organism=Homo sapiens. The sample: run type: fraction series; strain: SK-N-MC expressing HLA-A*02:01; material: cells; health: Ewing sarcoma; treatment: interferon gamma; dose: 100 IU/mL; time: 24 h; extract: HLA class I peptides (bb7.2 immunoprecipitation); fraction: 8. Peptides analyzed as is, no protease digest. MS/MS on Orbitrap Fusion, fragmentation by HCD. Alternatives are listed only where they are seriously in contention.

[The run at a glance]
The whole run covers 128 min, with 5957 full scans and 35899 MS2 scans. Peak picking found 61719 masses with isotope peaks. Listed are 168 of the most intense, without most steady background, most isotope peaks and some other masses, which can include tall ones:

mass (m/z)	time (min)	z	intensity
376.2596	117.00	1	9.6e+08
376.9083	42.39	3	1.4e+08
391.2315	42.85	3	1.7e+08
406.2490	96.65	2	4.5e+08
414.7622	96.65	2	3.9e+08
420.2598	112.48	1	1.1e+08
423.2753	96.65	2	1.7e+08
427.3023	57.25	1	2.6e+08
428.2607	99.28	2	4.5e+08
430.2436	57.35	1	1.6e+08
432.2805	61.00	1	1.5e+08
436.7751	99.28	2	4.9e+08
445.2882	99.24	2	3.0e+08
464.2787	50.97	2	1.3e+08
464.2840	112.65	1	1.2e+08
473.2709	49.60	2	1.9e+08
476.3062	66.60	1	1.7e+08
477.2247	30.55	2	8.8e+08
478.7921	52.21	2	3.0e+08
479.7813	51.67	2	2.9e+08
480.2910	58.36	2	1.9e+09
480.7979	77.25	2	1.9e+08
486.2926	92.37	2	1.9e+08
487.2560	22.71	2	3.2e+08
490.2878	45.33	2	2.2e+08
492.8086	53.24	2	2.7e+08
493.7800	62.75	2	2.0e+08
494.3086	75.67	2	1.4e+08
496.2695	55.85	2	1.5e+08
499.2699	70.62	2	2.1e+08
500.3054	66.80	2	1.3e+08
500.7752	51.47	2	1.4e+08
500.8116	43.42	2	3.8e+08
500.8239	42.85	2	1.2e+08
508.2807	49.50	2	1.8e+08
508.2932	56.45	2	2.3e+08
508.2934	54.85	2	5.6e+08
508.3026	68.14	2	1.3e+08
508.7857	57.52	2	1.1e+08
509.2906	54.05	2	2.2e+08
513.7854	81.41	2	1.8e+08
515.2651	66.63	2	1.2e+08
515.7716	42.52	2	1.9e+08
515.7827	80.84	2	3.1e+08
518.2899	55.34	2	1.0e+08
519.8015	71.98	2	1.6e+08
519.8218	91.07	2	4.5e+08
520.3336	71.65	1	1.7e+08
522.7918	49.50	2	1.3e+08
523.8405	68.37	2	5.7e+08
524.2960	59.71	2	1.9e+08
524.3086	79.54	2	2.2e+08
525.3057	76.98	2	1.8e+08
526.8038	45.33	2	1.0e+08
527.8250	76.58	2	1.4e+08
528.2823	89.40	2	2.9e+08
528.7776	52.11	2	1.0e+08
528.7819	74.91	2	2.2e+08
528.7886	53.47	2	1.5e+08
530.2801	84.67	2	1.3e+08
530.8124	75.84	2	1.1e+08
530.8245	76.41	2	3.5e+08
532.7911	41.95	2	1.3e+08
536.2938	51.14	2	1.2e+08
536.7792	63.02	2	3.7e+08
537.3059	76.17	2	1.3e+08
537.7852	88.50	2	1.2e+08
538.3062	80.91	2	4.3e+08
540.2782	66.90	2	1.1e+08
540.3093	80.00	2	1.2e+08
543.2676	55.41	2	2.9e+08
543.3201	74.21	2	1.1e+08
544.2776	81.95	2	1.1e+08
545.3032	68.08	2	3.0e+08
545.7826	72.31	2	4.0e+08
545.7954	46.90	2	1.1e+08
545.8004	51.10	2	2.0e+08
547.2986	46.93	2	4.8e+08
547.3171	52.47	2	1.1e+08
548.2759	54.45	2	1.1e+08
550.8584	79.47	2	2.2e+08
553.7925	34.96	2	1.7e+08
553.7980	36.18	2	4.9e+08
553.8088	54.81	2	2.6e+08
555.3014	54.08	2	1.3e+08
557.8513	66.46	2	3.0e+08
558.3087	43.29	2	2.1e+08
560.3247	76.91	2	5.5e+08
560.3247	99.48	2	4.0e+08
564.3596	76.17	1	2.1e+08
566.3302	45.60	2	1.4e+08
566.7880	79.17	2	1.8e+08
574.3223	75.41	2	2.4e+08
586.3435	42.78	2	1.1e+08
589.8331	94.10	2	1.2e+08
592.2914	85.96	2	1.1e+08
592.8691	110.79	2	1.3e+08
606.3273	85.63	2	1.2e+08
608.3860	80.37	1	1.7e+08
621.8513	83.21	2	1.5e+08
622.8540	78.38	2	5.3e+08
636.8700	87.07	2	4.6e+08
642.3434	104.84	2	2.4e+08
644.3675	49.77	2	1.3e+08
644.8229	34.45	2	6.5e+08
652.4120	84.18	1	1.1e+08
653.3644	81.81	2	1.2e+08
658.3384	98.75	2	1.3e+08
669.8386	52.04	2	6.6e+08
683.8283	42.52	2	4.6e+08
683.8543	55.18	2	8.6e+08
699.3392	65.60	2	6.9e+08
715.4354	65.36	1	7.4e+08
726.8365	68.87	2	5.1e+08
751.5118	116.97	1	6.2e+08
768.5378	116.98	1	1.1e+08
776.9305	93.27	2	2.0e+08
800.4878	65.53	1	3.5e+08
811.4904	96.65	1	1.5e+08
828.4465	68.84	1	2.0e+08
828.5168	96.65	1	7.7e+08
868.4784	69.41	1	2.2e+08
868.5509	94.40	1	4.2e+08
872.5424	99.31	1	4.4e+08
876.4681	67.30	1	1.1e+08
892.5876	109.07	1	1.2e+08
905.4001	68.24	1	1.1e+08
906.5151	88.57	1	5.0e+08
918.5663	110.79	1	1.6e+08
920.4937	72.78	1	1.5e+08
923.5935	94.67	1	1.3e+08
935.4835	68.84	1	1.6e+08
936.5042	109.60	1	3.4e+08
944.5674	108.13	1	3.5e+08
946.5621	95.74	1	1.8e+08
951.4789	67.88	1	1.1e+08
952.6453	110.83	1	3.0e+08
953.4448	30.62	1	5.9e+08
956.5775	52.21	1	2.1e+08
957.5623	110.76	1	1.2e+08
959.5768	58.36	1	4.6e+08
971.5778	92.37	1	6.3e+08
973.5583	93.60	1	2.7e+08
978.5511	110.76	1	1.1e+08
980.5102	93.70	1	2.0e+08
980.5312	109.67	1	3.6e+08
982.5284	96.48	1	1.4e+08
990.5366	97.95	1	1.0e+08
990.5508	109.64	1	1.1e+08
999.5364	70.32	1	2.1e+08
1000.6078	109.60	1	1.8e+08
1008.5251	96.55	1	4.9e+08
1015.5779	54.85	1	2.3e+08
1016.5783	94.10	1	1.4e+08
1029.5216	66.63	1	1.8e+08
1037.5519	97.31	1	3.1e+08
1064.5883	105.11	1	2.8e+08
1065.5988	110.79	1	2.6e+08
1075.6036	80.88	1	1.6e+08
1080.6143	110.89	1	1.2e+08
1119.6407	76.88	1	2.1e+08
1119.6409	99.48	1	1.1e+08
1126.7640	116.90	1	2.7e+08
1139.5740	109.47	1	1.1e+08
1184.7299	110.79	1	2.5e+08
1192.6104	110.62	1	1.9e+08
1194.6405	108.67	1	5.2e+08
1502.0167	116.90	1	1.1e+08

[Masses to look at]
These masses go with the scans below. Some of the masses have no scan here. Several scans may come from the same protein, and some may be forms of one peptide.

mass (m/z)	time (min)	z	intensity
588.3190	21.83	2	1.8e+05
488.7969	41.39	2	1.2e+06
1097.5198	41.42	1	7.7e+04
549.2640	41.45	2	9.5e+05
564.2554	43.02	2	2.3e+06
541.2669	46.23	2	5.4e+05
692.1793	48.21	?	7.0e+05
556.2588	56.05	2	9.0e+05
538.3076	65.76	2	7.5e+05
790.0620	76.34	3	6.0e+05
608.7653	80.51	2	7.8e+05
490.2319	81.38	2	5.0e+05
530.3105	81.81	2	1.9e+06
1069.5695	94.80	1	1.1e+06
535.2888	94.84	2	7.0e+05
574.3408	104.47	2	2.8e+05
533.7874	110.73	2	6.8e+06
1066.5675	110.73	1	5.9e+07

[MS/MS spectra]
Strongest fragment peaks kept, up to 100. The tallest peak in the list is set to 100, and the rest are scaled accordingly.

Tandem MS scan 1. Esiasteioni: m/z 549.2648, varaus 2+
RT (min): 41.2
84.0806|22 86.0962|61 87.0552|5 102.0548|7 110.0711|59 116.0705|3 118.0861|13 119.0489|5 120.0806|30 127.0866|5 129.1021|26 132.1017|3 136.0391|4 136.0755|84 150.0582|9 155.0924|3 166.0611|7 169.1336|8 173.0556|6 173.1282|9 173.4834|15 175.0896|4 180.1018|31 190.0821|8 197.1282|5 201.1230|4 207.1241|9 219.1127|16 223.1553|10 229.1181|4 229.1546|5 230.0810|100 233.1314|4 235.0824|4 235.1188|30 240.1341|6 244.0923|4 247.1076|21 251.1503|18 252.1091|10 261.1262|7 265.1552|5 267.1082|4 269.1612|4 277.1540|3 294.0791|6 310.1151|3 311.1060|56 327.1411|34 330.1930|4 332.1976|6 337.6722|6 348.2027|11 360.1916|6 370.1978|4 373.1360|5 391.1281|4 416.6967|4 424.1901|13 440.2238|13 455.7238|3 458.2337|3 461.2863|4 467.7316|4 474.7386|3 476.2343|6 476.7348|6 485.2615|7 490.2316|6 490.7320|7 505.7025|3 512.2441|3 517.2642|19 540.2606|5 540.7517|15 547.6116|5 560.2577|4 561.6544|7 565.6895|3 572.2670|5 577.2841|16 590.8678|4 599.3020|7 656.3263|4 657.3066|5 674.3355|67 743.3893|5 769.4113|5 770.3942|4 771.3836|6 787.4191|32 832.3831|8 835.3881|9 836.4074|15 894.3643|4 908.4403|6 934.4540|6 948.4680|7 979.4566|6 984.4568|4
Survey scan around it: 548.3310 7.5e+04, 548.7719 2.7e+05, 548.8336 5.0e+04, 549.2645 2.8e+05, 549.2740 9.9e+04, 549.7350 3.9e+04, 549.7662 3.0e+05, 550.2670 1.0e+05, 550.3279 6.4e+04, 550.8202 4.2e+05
Best candidate: YM[Oxidation]LPHLHNG (prob. 0.99)
Peak annotations:
m/z 86.10: Imm-L/I
m/z 87.06: Imm-N
m/z 110.07: Imm-H
m/z 136.08: Imm-Y
m/z 173.06: y2-NH3
m/z 190.08: y2
m/z 207.12: int(PH-CO)
m/z 223.16: int(HL-CO)
m/z 233.13: int(M[Oxidation]L-CO)
m/z 235.12: int(PH)
m/z 247.11: b2-CH4SO
m/z 251.15: int(HL)
m/z 252.11: int(HN)
m/z 261.13: int(M[Oxidation]L)
m/z 310.12: y3-NH3
m/z 311.11: b2
m/z 327.14: y3
m/z 337.67: y6^2+
m/z 348.20: int(LPH)
m/z 360.19: b3-CH4SO
m/z 424.19: b3
m/z 440.22: y4
m/z 461.29: int(LPHL)
m/z 467.73: y8^2+
m/z 485.26: int(PHLH)
m/z 517.26: precursor-CH4SO^2+
m/z 540.26: precursor-H2O^2+
m/z 540.75: precursor-NH3^2+
m/z 560.26: y5-NH3
m/z 577.28: y5
m/z 599.30: int(PHLHN)
m/z 657.31: y6-NH3
m/z 674.34: y6
m/z 743.39: a6
m/z 770.39: y7-NH3
m/z 771.38: b6
m/z 787.42: y7
m/z 908.44: b7
m/z 934.45: y8

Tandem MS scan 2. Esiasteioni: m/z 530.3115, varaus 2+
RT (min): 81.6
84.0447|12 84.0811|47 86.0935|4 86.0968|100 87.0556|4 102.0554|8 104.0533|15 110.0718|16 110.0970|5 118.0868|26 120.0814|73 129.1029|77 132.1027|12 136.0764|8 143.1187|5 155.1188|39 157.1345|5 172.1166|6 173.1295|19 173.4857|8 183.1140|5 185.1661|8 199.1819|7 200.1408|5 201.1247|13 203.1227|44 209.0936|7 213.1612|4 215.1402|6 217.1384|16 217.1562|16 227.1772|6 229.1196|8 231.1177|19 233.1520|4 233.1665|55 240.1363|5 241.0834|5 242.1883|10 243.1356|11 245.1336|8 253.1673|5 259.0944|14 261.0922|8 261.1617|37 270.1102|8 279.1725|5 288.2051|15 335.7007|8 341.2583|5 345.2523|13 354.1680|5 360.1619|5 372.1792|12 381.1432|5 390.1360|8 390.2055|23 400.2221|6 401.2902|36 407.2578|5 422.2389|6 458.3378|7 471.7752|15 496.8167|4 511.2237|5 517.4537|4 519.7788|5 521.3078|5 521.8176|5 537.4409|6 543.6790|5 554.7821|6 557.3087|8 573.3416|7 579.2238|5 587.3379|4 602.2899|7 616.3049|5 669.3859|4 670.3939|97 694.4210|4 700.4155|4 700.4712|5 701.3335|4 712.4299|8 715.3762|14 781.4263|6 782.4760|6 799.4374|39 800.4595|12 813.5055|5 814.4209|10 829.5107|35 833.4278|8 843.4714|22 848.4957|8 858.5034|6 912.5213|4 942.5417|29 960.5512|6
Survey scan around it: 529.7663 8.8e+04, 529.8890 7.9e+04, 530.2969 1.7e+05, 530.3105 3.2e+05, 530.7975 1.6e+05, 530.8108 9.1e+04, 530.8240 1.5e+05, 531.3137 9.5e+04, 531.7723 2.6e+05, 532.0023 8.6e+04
Best candidate: VMEELLKVV (prob. 0.99)
Peak annotations:
m/z 84.04: Imm-E-H2O
m/z 84.08: Imm-K-NH3
m/z 86.10: Imm-L/I
m/z 102.06: Imm-E
m/z 104.05: Imm-M
m/z 118.09: y1
m/z 203.12: a2
m/z 217.16: y2
m/z 231.12: b2
m/z 341.26: int(LKV)
m/z 345.25: y3
m/z 354.17: int(EEL-H2O)
m/z 360.16: b3
m/z 372.18: int(EEL)
m/z 390.14: int(MEE)
m/z 422.24: b7^2+
m/z 458.34: y4
m/z 471.78: b8^2+
m/z 521.31: precursor-H2O^2+
m/z 602.29: b5
m/z 700.47: y6
m/z 715.38: b6
m/z 829.51: y7
m/z 843.47: b7
m/z 942.54: b8
m/z 960.55: y8
Another precursor seems to contribute: FLEPGDLRL, charge 2, m/z 530.30; its peaks: y1 132.10, b2 261.16, y2 288.21, b3 390.21, y3 401.29, y5 573.34, y6 670.39, y7 799.44, y8 912.52

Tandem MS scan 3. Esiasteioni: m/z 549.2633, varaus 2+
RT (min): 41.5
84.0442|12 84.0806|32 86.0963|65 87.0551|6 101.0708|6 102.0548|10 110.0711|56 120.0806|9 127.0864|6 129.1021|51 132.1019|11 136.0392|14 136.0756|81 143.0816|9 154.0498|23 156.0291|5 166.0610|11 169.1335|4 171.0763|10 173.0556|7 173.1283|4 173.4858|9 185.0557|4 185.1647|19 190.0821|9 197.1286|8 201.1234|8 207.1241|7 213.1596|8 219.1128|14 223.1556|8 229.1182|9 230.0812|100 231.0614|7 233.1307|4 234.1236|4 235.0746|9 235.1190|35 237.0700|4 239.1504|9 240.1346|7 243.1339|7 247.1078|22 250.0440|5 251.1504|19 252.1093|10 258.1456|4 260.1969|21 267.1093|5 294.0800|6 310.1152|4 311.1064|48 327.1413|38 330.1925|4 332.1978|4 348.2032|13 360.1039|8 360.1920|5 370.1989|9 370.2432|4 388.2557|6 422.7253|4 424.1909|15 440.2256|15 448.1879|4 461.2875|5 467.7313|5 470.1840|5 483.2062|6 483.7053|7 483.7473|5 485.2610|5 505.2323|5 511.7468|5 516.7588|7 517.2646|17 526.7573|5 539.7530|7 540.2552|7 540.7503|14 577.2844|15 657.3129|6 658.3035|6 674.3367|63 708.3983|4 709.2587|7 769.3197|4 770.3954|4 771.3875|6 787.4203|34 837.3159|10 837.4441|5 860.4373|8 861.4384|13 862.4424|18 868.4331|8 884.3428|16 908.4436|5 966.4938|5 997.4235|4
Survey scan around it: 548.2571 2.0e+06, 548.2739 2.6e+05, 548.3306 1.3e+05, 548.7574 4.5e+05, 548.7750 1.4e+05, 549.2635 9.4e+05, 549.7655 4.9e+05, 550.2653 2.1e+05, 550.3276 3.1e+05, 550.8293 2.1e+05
The same precursor as scan 1 and at about the same time. The peaks in common include scan 1's b7, y2, y3, y4, y5, y6, y7 and y8^2+.
Best candidate: YM[Oxidation]LPHLHNG (prob. 0.99)
Peak annotations:
m/z 86.10: Imm-L/I
m/z 87.06: Imm-N
m/z 110.07: Imm-H
m/z 136.08: Imm-Y
m/z 173.06: y2-NH3
m/z 190.08: y2
m/z 247.11: b2-CH4SO
m/z 310.12: y3-NH3
m/z 311.11: b2
m/z 327.14: y3
m/z 348.20: int(LPH)
m/z 360.19: b3-CH4SO
m/z 424.19: b3
m/z 440.23: y4
m/z 461.29: int(LPHL)
m/z 467.73: y8^2+
m/z 485.26: int(PHLH)
m/z 511.75: b8^2+
m/z 517.26: precursor-CH4SO^2+
m/z 540.26: precursor-H2O^2+
m/z 540.75: precursor-NH3^2+
m/z 577.28: y5
m/z 657.31: y6-NH3
m/z 658.30: b5
m/z 674.34: y6
m/z 770.40: y7-NH3
m/z 771.39: b6
m/z 787.42: y7
m/z 908.44: b7

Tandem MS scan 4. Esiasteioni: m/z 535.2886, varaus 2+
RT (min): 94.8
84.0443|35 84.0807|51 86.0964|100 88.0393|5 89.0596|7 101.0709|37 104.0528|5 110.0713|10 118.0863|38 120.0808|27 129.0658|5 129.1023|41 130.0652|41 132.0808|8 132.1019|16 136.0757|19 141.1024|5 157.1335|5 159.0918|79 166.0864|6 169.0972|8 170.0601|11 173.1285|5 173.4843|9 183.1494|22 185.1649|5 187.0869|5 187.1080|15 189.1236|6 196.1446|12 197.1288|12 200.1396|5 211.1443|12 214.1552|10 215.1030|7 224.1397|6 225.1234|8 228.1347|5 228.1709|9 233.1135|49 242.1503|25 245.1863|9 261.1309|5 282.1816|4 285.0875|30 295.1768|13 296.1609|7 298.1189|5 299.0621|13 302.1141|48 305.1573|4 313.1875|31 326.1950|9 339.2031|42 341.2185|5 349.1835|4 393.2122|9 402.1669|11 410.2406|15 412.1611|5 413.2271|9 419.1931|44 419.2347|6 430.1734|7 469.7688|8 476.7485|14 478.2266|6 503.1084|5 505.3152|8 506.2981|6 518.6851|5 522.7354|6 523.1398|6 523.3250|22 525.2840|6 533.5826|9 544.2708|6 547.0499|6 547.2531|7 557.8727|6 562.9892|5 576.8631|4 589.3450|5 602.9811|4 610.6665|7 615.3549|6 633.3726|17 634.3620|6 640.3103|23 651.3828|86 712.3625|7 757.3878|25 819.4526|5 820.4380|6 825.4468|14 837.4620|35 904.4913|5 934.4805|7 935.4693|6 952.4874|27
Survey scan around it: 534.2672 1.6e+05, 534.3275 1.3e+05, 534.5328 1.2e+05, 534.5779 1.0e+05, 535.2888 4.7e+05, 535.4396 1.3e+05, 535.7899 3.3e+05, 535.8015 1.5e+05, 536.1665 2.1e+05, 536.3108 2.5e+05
Best candidate: QLAPLQWDV (prob. 0.99)
Peak annotations:
m/z 84.04: Imm-Q-NH3
m/z 86.10: Imm-L/I
m/z 88.04: Imm-D
m/z 101.07: a1
m/z 118.09: y1
m/z 141.10: int(AP-CO)
m/z 159.09: Imm-W
m/z 169.10: int(AP)
m/z 183.15: int(PL-CO)
m/z 211.14: int(PL)
m/z 214.16: a2
m/z 215.10: y2-H2O
m/z 224.14: b2-H2O
m/z 225.12: b2-NH3
m/z 233.11: y2
m/z 242.15: b2
m/z 282.18: int(LAP)
m/z 295.18: b3-H2O
m/z 296.16: b3-NH3
m/z 302.11: int(WD)
m/z 313.19: b3
m/z 339.20: int(PLQ)
m/z 393.21: b4-NH3
m/z 410.24: b4
m/z 419.19: y3
m/z 430.17: int(QWD)
m/z 505.32: b5-H2O
m/z 506.30: b5-NH3
m/z 523.33: b5
m/z 525.28: int(PLQW)
m/z 547.25: y4
m/z 633.37: b6-H2O
m/z 634.36: b6-NH3
m/z 640.31: int(PLQWD)
m/z 651.38: b6
m/z 757.39: y6
m/z 819.45: b7-H2O
m/z 820.44: b7-NH3
m/z 837.46: b7
m/z 934.48: b8-H2O
m/z 935.47: b8-NH3
m/z 952.49: b8

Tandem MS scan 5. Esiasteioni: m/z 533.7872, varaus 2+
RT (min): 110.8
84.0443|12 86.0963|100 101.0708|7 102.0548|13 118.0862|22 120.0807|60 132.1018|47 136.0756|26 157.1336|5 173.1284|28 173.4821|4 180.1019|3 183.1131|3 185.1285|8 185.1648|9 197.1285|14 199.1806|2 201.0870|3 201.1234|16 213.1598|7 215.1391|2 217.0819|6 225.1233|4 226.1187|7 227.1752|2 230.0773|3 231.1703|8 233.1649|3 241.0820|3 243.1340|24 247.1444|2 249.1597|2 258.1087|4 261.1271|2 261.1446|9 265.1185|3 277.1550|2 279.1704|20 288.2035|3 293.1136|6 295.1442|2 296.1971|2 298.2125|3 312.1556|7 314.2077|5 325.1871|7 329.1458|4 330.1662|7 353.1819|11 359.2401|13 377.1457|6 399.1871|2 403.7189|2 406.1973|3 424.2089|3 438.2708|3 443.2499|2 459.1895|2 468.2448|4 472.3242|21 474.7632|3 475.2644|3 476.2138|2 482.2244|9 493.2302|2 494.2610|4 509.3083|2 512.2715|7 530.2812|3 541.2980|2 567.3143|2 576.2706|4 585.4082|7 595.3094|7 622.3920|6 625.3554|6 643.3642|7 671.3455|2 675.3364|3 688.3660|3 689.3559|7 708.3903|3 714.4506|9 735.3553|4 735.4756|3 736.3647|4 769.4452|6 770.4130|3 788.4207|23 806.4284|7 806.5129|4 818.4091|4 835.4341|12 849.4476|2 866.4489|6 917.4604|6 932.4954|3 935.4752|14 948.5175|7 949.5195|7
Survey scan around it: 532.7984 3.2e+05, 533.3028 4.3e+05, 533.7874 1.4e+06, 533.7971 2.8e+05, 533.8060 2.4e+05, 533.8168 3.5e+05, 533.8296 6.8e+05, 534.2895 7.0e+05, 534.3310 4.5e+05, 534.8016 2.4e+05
Best candidate: SILSELYEL (prob. 0.98)
Peak annotations:
m/z 84.04: Imm-E-H2O
m/z 86.10: Imm-L/I
m/z 102.05: Imm-E
m/z 132.10: y1
m/z 136.08: Imm-Y
m/z 173.13: a2
m/z 183.11: b2-H2O
m/z 199.18: int(IL-CO)
m/z 201.12: b2
m/z 217.08: int(SE)
m/z 227.18: int(IL)
m/z 243.13: y2-H2O
m/z 249.16: int(LY-CO)
m/z 261.14: y2
m/z 265.12: int(YE-CO)
m/z 277.16: int(LY)
m/z 293.11: int(YE)
m/z 296.20: b3-H2O
m/z 312.16: int(LSE-H2O)
m/z 314.21: b3
m/z 330.17: int(LSE)
m/z 406.20: y3-H2O
m/z 424.21: y3
m/z 443.25: int(ILSE)
m/z 493.23: int(SELY)
m/z 512.27: b5-H2O
m/z 530.28: b5
m/z 625.36: b6-H2O
m/z 643.36: b6
m/z 735.36: y6-H2O
m/z 788.42: b7-H2O
m/z 806.43: b7
m/z 866.45: y7
m/z 917.46: b8-H2O
m/z 935.48: b8

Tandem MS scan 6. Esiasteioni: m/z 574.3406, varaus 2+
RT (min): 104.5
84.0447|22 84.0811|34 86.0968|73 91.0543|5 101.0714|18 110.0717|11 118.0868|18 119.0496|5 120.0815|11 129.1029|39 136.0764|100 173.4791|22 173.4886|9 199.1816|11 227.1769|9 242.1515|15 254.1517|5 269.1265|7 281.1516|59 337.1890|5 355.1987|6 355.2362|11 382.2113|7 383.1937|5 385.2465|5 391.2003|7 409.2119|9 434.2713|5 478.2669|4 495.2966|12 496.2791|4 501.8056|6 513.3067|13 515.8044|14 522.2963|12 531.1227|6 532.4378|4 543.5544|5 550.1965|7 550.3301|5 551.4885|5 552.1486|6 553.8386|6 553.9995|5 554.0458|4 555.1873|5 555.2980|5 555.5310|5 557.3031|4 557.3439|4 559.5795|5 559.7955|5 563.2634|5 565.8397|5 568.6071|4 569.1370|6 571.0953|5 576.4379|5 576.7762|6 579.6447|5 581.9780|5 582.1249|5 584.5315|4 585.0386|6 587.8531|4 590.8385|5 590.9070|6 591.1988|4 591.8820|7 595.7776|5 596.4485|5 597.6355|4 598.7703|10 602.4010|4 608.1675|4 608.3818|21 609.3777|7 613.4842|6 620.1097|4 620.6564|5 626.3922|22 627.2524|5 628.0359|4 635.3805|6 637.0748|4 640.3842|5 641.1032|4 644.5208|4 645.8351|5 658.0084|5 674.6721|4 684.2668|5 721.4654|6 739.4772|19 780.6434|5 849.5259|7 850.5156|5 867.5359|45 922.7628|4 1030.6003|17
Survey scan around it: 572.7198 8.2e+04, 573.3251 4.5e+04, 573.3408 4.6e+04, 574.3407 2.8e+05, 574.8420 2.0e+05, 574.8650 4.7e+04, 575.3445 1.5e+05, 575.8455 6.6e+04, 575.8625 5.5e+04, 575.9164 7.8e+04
Best candidate: LLQGTILQYV (prob. 0.99)
Peak annotations:
m/z 84.04: Imm-Q-NH3
m/z 86.10: Imm-L/I
m/z 101.07: Imm-Q
m/z 118.09: y1
m/z 136.08: Imm-Y
m/z 199.18: a2
m/z 227.18: b2
m/z 242.15: int(LQ)
m/z 281.15: y2
m/z 355.24: b3
m/z 385.25: int(GTIL)
m/z 391.20: y3-H2O
m/z 409.21: y3
m/z 495.30: b5-H2O
m/z 496.28: b5-NH3
m/z 513.31: b5
m/z 522.30: y4
m/z 608.38: b6-H2O
m/z 626.39: b6
m/z 635.38: y5
m/z 721.47: b7-H2O
m/z 739.48: b7
m/z 849.53: b8-H2O
m/z 850.52: b8-NH3
m/z 867.54: b8
m/z 1030.60: b9

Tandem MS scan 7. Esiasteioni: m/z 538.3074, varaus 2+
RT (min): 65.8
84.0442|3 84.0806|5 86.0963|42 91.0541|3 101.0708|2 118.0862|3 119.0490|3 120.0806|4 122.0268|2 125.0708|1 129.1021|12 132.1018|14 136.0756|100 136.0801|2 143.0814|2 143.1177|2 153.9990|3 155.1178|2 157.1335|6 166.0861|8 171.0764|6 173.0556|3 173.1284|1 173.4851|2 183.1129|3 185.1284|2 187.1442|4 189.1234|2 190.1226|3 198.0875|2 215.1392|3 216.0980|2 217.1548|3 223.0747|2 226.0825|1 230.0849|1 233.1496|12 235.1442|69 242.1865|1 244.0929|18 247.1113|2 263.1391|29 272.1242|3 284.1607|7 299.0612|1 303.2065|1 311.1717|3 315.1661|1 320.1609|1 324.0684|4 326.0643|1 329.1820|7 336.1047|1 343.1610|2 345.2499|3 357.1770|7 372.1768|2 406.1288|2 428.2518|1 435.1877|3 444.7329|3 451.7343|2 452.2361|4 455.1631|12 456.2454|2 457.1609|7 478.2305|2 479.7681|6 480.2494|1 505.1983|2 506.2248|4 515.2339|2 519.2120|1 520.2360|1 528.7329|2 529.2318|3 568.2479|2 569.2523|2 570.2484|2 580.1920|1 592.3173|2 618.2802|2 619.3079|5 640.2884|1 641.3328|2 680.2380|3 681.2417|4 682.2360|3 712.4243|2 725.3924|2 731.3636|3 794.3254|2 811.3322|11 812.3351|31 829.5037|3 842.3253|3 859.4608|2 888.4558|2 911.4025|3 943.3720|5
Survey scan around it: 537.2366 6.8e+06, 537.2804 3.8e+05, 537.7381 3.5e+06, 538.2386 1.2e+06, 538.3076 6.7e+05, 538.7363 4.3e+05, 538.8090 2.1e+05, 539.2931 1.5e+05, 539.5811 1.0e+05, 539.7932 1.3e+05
Relative to scan 2, this peptide measures about 15.99 Da heavier. The peaks in common include scan 2's y1, y2, y3 and y7. Moved by the same mass, divided by the ion's charge: scan 2's b2 to 247.11, b5 to 618.28, b6 to 731.36, b7 to 859.46, b8^2+ to 479.77.
Best candidate: VM[Oxidation]EELLKVV (prob. 0.90)
Peak annotations:
m/z 84.04: Imm-E-H2O
m/z 84.08: Imm-K-NH3
m/z 86.10: Imm-L/I
m/z 118.09: y1
m/z 183.11: b2-CH4SO
m/z 217.15: y2
m/z 247.11: b2
m/z 345.25: y3
m/z 479.77: b8^2+
m/z 505.20: b4
m/z 618.28: b5
m/z 731.36: b6
m/z 829.50: y7
m/z 859.46: b7

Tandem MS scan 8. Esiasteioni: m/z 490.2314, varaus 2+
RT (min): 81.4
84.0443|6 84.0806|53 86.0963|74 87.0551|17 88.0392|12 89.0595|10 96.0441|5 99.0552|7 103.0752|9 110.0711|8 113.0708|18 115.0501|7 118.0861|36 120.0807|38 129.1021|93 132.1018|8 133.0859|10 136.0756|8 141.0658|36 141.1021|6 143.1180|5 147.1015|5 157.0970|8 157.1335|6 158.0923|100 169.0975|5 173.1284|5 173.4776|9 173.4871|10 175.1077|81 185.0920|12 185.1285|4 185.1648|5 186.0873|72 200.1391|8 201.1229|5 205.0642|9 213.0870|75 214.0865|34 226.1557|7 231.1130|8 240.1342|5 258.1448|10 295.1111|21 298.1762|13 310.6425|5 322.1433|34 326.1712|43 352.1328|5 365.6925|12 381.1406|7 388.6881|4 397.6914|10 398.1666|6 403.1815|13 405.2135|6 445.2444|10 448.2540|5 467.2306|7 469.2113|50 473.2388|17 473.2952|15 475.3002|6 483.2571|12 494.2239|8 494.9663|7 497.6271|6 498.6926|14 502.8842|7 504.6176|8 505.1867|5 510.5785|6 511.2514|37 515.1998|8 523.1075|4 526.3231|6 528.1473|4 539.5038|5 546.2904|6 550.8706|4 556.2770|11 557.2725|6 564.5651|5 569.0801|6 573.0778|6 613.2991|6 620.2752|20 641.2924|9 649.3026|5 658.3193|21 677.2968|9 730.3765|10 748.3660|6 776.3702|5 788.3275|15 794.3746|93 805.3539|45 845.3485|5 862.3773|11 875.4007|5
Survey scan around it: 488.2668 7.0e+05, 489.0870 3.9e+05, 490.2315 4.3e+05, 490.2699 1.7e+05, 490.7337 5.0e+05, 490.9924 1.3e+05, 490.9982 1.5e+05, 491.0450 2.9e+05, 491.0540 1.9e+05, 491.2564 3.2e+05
Best candidate: NAPDIFM[Oxidation]GV (prob. 0.99)
Peak annotations:
m/z 86.10: Imm-L/I
m/z 87.06: a1
m/z 88.04: Imm-D
m/z 118.09: y1
m/z 120.08: Imm-F
m/z 141.10: int(AP-CO)
m/z 157.10: y2-H2O
m/z 158.09: a2
m/z 169.10: int(AP)
m/z 175.11: y2
m/z 185.09: int(PD-CO)
m/z 186.09: b2
m/z 205.06: int(M[Oxidation]G)
m/z 213.09: int(PD)
m/z 258.14: y3-CH4SO
m/z 295.11: int(FM[Oxidation])
m/z 322.14: y3
m/z 326.17: int(PDI)
m/z 352.13: int(FM[Oxidation]G)
m/z 381.14: b4-NH3
m/z 398.17: b4
m/z 405.21: y4-CH4SO
m/z 469.21: y4
m/z 473.24: int(PDIF)
m/z 483.26: a5
m/z 494.22: b5-NH3
m/z 511.25: b5
m/z 620.28: int(PDIFM[Oxidation])
m/z 641.29: b6-NH3
m/z 658.32: b6
m/z 677.30: int(PDIFM[Oxidation]G)
m/z 730.38: y7-CH4SO
m/z 776.37: y7-H2O
m/z 788.33: b7-NH3
m/z 794.37: y7
m/z 805.35: b7
m/z 845.35: b8-NH3
m/z 862.38: b8

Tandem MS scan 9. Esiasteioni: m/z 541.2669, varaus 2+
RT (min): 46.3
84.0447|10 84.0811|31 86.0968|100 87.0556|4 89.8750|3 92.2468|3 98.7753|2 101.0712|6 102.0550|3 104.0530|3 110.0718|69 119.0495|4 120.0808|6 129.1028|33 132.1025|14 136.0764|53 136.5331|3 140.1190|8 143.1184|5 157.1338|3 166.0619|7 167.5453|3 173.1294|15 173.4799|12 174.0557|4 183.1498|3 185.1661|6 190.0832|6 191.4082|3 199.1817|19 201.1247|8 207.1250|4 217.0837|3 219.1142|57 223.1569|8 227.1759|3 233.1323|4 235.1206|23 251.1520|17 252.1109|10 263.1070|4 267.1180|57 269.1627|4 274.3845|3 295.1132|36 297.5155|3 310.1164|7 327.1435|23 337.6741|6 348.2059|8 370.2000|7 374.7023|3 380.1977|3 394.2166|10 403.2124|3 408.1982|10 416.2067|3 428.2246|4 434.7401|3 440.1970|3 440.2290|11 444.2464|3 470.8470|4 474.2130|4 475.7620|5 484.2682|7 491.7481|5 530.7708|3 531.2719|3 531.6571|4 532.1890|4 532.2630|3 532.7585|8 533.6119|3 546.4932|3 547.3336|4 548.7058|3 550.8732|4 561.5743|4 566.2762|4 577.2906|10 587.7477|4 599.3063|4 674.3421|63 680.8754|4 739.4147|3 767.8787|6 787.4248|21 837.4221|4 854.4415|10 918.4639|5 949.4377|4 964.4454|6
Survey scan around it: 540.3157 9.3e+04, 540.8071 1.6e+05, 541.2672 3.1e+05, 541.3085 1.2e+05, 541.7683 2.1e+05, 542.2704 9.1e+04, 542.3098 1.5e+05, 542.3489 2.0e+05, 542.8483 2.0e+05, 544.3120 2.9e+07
Relative to scan 3, this peptide measures about 15.99 Da lighter. Recurring here: that scan's y2, y3, y4, y5, y6 and y7. Shifted by that mass: scan 3's b2 to 295.11, b3 to 408.20.
Best candidate: YMLPHLHNG (prob. 0.99)
Peak annotations:
m/z 86.10: Imm-L/I
m/z 87.06: Imm-N
m/z 104.05: Imm-M
m/z 110.07: Imm-H
m/z 136.08: Imm-Y
m/z 190.08: y2
m/z 207.13: int(PH-CO)
m/z 223.16: int(HL-CO)
m/z 235.12: int(PH)
m/z 251.15: int(HL)
m/z 252.11: int(HN)
m/z 267.12: a2
m/z 295.11: b2
m/z 310.12: y3-NH3
m/z 327.14: y3
m/z 337.67: y6^2+
m/z 348.21: int(LPH)
m/z 394.22: y7^2+
m/z 408.20: b3
m/z 440.23: y4
m/z 532.26: precursor-H2O^2+
m/z 532.76: precursor-NH3^2+
m/z 577.29: y5
m/z 599.31: int(PHLHN)
m/z 674.34: y6
m/z 787.42: y7
m/z 918.46: y8

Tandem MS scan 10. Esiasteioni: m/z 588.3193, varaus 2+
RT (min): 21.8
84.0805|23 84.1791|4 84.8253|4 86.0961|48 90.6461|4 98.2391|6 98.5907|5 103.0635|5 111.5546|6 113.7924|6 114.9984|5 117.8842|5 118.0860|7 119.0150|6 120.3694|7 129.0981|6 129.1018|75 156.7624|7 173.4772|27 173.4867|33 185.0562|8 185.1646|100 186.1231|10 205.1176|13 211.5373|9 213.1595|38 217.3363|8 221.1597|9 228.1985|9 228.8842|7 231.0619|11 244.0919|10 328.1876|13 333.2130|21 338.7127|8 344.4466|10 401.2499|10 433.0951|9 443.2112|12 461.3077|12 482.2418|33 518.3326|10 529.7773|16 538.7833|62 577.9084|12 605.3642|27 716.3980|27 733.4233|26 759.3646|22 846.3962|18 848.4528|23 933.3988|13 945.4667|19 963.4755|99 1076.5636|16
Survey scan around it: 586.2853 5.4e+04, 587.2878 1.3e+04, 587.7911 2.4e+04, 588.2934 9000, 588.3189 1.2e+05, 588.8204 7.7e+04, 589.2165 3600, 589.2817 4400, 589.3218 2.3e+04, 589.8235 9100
Best candidate: VLDDQSGKKSV (prob. 0.99)
Peak annotations:
m/z 84.08: Imm-K-NH3
m/z 86.10: Imm-L/I
m/z 118.09: y1
m/z 185.16: a2
m/z 186.12: int(GK)
m/z 205.12: y2
m/z 213.16: b2
m/z 231.06: int(DD)
m/z 244.09: int(DQ)
m/z 328.19: b3
m/z 333.21: y3
m/z 401.25: int(SGKK)
m/z 443.21: b4
m/z 461.31: y4
m/z 482.24: y9^2+
m/z 518.33: y5
m/z 529.78: b10^2+
m/z 538.78: y10^2+
m/z 605.36: y6
m/z 716.40: y7-NH3
m/z 733.42: y7
m/z 848.45: y8
m/z 945.47: y9-H2O
m/z 963.48: y9
m/z 1076.56: y10

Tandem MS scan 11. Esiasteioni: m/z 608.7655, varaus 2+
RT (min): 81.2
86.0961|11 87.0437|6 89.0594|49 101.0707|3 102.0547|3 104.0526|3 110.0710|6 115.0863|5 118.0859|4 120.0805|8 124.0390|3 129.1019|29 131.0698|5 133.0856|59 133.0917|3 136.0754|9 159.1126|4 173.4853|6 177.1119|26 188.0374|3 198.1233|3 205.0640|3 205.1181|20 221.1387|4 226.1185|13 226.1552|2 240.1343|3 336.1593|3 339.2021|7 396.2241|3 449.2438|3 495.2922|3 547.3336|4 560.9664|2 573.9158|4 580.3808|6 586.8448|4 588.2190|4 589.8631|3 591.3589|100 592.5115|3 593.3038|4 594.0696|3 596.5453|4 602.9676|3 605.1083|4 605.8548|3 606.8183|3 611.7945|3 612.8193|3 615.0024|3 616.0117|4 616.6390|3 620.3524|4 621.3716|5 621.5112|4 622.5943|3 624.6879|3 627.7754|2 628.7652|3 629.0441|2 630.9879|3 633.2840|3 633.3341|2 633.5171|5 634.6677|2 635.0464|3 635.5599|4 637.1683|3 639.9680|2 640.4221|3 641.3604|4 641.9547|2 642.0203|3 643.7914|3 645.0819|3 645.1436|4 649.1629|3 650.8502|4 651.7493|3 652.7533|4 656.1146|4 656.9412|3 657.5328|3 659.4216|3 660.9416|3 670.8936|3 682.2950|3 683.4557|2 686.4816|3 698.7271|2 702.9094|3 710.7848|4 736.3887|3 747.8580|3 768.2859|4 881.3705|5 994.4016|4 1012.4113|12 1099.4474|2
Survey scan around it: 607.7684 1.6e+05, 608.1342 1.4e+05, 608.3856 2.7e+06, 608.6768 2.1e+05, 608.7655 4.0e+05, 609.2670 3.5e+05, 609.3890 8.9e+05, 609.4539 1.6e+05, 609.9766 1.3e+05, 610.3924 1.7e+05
Best candidate: GM[Oxidation]FTEGELMSV (prob. 0.90)
Peak annotations:
m/z 86.10: Imm-L/I
m/z 102.05: Imm-E
m/z 104.05: Imm-M
m/z 118.09: y1
m/z 120.08: Imm-F
m/z 205.06: b2
m/z 205.12: y2
m/z 336.16: y3
m/z 449.24: y4
m/z 768.29: b7
m/z 881.37: b8
m/z 994.40: b9-H2O
m/z 1012.41: b9
m/z 1099.45: b10

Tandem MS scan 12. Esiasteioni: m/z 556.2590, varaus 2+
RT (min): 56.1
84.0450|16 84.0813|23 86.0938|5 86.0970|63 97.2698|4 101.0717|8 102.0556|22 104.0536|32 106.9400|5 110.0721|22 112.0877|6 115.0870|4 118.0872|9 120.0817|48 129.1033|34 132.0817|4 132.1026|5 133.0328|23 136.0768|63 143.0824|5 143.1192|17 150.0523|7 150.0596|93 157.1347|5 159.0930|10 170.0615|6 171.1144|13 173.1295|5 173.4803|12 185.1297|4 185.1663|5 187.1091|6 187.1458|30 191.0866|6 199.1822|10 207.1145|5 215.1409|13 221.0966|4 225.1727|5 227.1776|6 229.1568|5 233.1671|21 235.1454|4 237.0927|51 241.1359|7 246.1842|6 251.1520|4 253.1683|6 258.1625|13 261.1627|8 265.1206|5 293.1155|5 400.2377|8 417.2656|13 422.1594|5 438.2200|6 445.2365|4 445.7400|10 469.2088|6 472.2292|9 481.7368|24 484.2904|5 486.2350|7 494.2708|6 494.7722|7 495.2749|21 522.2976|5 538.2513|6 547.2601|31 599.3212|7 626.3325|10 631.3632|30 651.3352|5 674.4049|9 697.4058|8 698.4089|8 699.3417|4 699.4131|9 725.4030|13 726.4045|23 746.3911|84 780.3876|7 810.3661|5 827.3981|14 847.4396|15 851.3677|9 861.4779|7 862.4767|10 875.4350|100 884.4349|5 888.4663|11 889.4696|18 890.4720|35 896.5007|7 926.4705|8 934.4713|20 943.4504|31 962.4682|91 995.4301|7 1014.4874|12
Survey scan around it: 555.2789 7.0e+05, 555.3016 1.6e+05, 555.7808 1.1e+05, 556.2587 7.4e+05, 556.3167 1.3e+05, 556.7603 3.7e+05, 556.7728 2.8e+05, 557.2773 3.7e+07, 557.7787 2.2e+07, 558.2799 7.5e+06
Best candidate: FLRVDDESM (prob. 0.99)
Peak annotations:
m/z 84.05: Imm-E-H2O
m/z 86.10: Imm-L/I
m/z 102.06: Imm-E
m/z 104.05: Imm-M
m/z 112.09: Imm-R-NH3
m/z 120.08: Imm-F
m/z 150.06: y1
m/z 233.17: a2
m/z 237.09: y2
m/z 261.16: b2
m/z 400.24: b3-NH3
m/z 417.27: b3
m/z 438.22: b7^2+
m/z 481.74: b8^2+
m/z 484.29: int(LRVD)
m/z 486.24: int(RVDD)
m/z 547.26: precursor-H2O^2+
m/z 631.36: b5
m/z 746.39: b6
m/z 847.44: a7
m/z 851.37: y7
m/z 875.44: b7
m/z 934.47: a8
m/z 962.47: b8

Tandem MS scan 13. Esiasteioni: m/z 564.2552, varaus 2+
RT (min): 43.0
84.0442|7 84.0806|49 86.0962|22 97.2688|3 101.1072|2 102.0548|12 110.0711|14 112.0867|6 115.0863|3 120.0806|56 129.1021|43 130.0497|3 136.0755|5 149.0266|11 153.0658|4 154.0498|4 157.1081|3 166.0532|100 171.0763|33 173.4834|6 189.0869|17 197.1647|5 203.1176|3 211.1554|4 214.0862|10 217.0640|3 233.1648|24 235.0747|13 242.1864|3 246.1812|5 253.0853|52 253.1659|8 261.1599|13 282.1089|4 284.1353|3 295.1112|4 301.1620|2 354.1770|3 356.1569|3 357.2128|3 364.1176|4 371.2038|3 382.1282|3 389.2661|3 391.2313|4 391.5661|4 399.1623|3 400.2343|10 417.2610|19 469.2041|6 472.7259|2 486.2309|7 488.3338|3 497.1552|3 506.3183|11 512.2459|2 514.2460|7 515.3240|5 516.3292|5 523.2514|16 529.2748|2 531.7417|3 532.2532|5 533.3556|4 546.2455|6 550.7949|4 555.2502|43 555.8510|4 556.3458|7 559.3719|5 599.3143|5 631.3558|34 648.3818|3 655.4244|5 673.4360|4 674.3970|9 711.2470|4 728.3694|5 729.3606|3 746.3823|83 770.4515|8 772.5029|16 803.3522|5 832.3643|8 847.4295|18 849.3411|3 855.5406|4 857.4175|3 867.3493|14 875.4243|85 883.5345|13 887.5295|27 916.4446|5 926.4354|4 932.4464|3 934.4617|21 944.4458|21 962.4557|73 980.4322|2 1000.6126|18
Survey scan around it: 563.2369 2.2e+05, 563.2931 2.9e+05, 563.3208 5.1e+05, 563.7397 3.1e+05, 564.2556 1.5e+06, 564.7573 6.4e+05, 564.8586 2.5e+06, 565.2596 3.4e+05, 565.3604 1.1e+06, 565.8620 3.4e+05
Relative to scan 12, this peptide measures about 15.99 Da heavier. Recurring here: that scan's b2, b3, b5, b6, b7 and b8. Moved by the same mass: scan 12's y1 to 166.05, y2 to 253.09, y7 to 867.35.
Best candidate: FLRVDDESM[Oxidation] (prob. 0.99)
Peak annotations:
m/z 84.04: Imm-E-H2O
m/z 86.10: Imm-L/I
m/z 102.05: Imm-E
m/z 112.09: Imm-R-NH3
m/z 120.08: Imm-F
m/z 166.05: y1
m/z 189.09: y2-CH4SO
m/z 233.16: a2
m/z 235.07: y2-H2O
m/z 253.09: y2
m/z 261.16: b2
m/z 364.12: y3-H2O
m/z 371.20: int(RVD)
m/z 382.13: y3
m/z 389.27: a3
m/z 400.23: b3-NH3
m/z 417.26: b3
m/z 472.73: b8-H2O^2+
m/z 486.23: int(RVDD)
m/z 488.33: a4
m/z 497.16: y4
m/z 516.33: b4
m/z 532.25: precursor-CH4SO^2+
m/z 555.25: precursor-H2O^2+
m/z 631.36: b5
m/z 711.25: y6
m/z 728.37: b6-H2O
m/z 729.36: b6-NH3
m/z 746.38: b6
m/z 803.35: y7-CH4SO
m/z 847.43: a7
m/z 849.34: y7-H2O
m/z 857.42: b7-H2O
m/z 867.35: y7
m/z 875.42: b7
m/z 934.46: a8
m/z 944.45: b8-H2O
m/z 962.46: b8
m/z 980.43: y8
Another precursor seems to contribute: KLDGSRLIKV, charge 2, m/z 564.86; its peaks: b2 242.19, y2 246.18, b3 357.21, b7 770.45, y7 772.50, b8 883.53, y8 887.53, y9 1000.61

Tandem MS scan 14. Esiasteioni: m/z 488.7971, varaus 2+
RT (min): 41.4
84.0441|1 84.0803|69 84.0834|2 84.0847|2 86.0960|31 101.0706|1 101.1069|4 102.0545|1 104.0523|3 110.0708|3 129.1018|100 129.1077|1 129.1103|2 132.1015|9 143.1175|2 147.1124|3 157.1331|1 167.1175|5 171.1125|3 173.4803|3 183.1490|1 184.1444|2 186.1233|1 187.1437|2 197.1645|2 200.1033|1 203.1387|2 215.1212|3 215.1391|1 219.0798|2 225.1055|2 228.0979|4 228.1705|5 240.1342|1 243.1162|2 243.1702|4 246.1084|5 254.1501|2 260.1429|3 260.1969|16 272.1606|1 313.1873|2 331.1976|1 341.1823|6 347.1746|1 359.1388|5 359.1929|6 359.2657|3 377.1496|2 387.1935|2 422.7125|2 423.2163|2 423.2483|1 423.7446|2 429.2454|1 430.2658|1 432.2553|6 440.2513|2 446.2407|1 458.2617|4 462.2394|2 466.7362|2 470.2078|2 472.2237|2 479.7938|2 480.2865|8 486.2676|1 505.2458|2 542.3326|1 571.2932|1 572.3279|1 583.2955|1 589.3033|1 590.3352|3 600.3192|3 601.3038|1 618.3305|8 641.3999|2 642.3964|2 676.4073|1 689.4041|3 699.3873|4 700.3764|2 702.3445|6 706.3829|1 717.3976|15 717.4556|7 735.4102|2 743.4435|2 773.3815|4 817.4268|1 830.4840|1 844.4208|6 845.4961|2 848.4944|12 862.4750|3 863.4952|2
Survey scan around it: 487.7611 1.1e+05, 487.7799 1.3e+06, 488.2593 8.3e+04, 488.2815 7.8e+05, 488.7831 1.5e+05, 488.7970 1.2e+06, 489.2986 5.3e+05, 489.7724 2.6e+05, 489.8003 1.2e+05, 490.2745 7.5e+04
Best candidate: KMSGTIVKI (prob. 0.99)
Peak annotations:
m/z 84.08: Imm-K-NH3
m/z 86.10: Imm-L/I
m/z 101.11: a1
m/z 104.05: Imm-M
m/z 132.10: y1
m/z 228.10: int(SGT-H2O)
m/z 243.12: b2-NH3
m/z 243.17: y2-NH3
m/z 246.11: int(SGT)
m/z 254.15: int(GTI-H2O)
m/z 260.14: b2
m/z 260.20: y2
m/z 272.16: int(GTI)
m/z 347.17: b3
m/z 359.19: int(SGTI)
m/z 359.27: y3
m/z 377.15: int(MSGT)
m/z 423.25: b8^2+
m/z 479.79: precursor-H2O^2+
m/z 480.29: precursor-NH3^2+
m/z 505.25: b5
m/z 590.34: a6
m/z 600.32: b6-H2O
m/z 601.30: b6-NH3
m/z 618.33: b6
m/z 689.40: a7
m/z 699.39: b7-H2O
m/z 700.38: b7-NH3
m/z 717.40: b7
m/z 717.46: y7
m/z 830.48: y8-H2O
m/z 845.50: b8
m/z 848.49: y8

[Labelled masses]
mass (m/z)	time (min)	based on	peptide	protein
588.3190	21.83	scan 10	VLDDQSGKKSV	USP16
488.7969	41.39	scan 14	KMSGTIVKI	USP16
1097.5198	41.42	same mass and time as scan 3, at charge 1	YM[Oxidation]LPHLHNG	TXNL4A
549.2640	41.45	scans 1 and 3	YM[Oxidation]LPHLHNG	TXNL4A
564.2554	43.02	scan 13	FLRVDDESM[Oxidation]	PRPF8
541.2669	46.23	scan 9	YMLPHLHNG	TXNL4A
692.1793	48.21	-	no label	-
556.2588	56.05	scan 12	FLRVDDESM	PRPF8
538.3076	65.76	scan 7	VM[Oxidation]EELLKVV	CYFIP1
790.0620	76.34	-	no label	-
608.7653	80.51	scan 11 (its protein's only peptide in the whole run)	GM[Oxidation]FTEGELMSV	STK11 (rests on one peptide)
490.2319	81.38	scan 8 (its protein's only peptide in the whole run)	NAPDIFM[Oxidation]GV	SAAL1 (rests on one peptide)
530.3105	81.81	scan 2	VMEELLKVV	CYFIP1
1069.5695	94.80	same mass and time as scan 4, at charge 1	QLAPLQWDV	TRAPPC9
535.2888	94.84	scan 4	QLAPLQWDV	TRAPPC9
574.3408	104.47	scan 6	LLQGTILQYV	CYFIP1 (or a close relative)
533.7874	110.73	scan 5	SILSELYEL	TRAPPC9
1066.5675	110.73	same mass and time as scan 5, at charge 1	SILSELYEL	TRAPPC9

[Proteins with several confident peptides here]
- Scans 2, 6 and 7: 2 peptides of Cytoplasmic FMR1-interacting protein 1 (CYFIP1, Q7L576). These scans cover residues 929-937 and 940-949 of its 1253 residues. 1 of the peptides could also come from a close relative.
- Scans 4 and 5: 2 peptides of Trafficking protein particle complex subunit 9 (TRAPPC9, Q96Q05). These scans cover residues 389-397 and 1012-1020 of its 1148 residues.
- Scans 10 and 14: 2 peptides of Ubiquitin carboxyl-terminal hydrolase 16 (USP16, Q9Y5T5). These scans cover residues 228-236 and 389-399 of its 823 residues.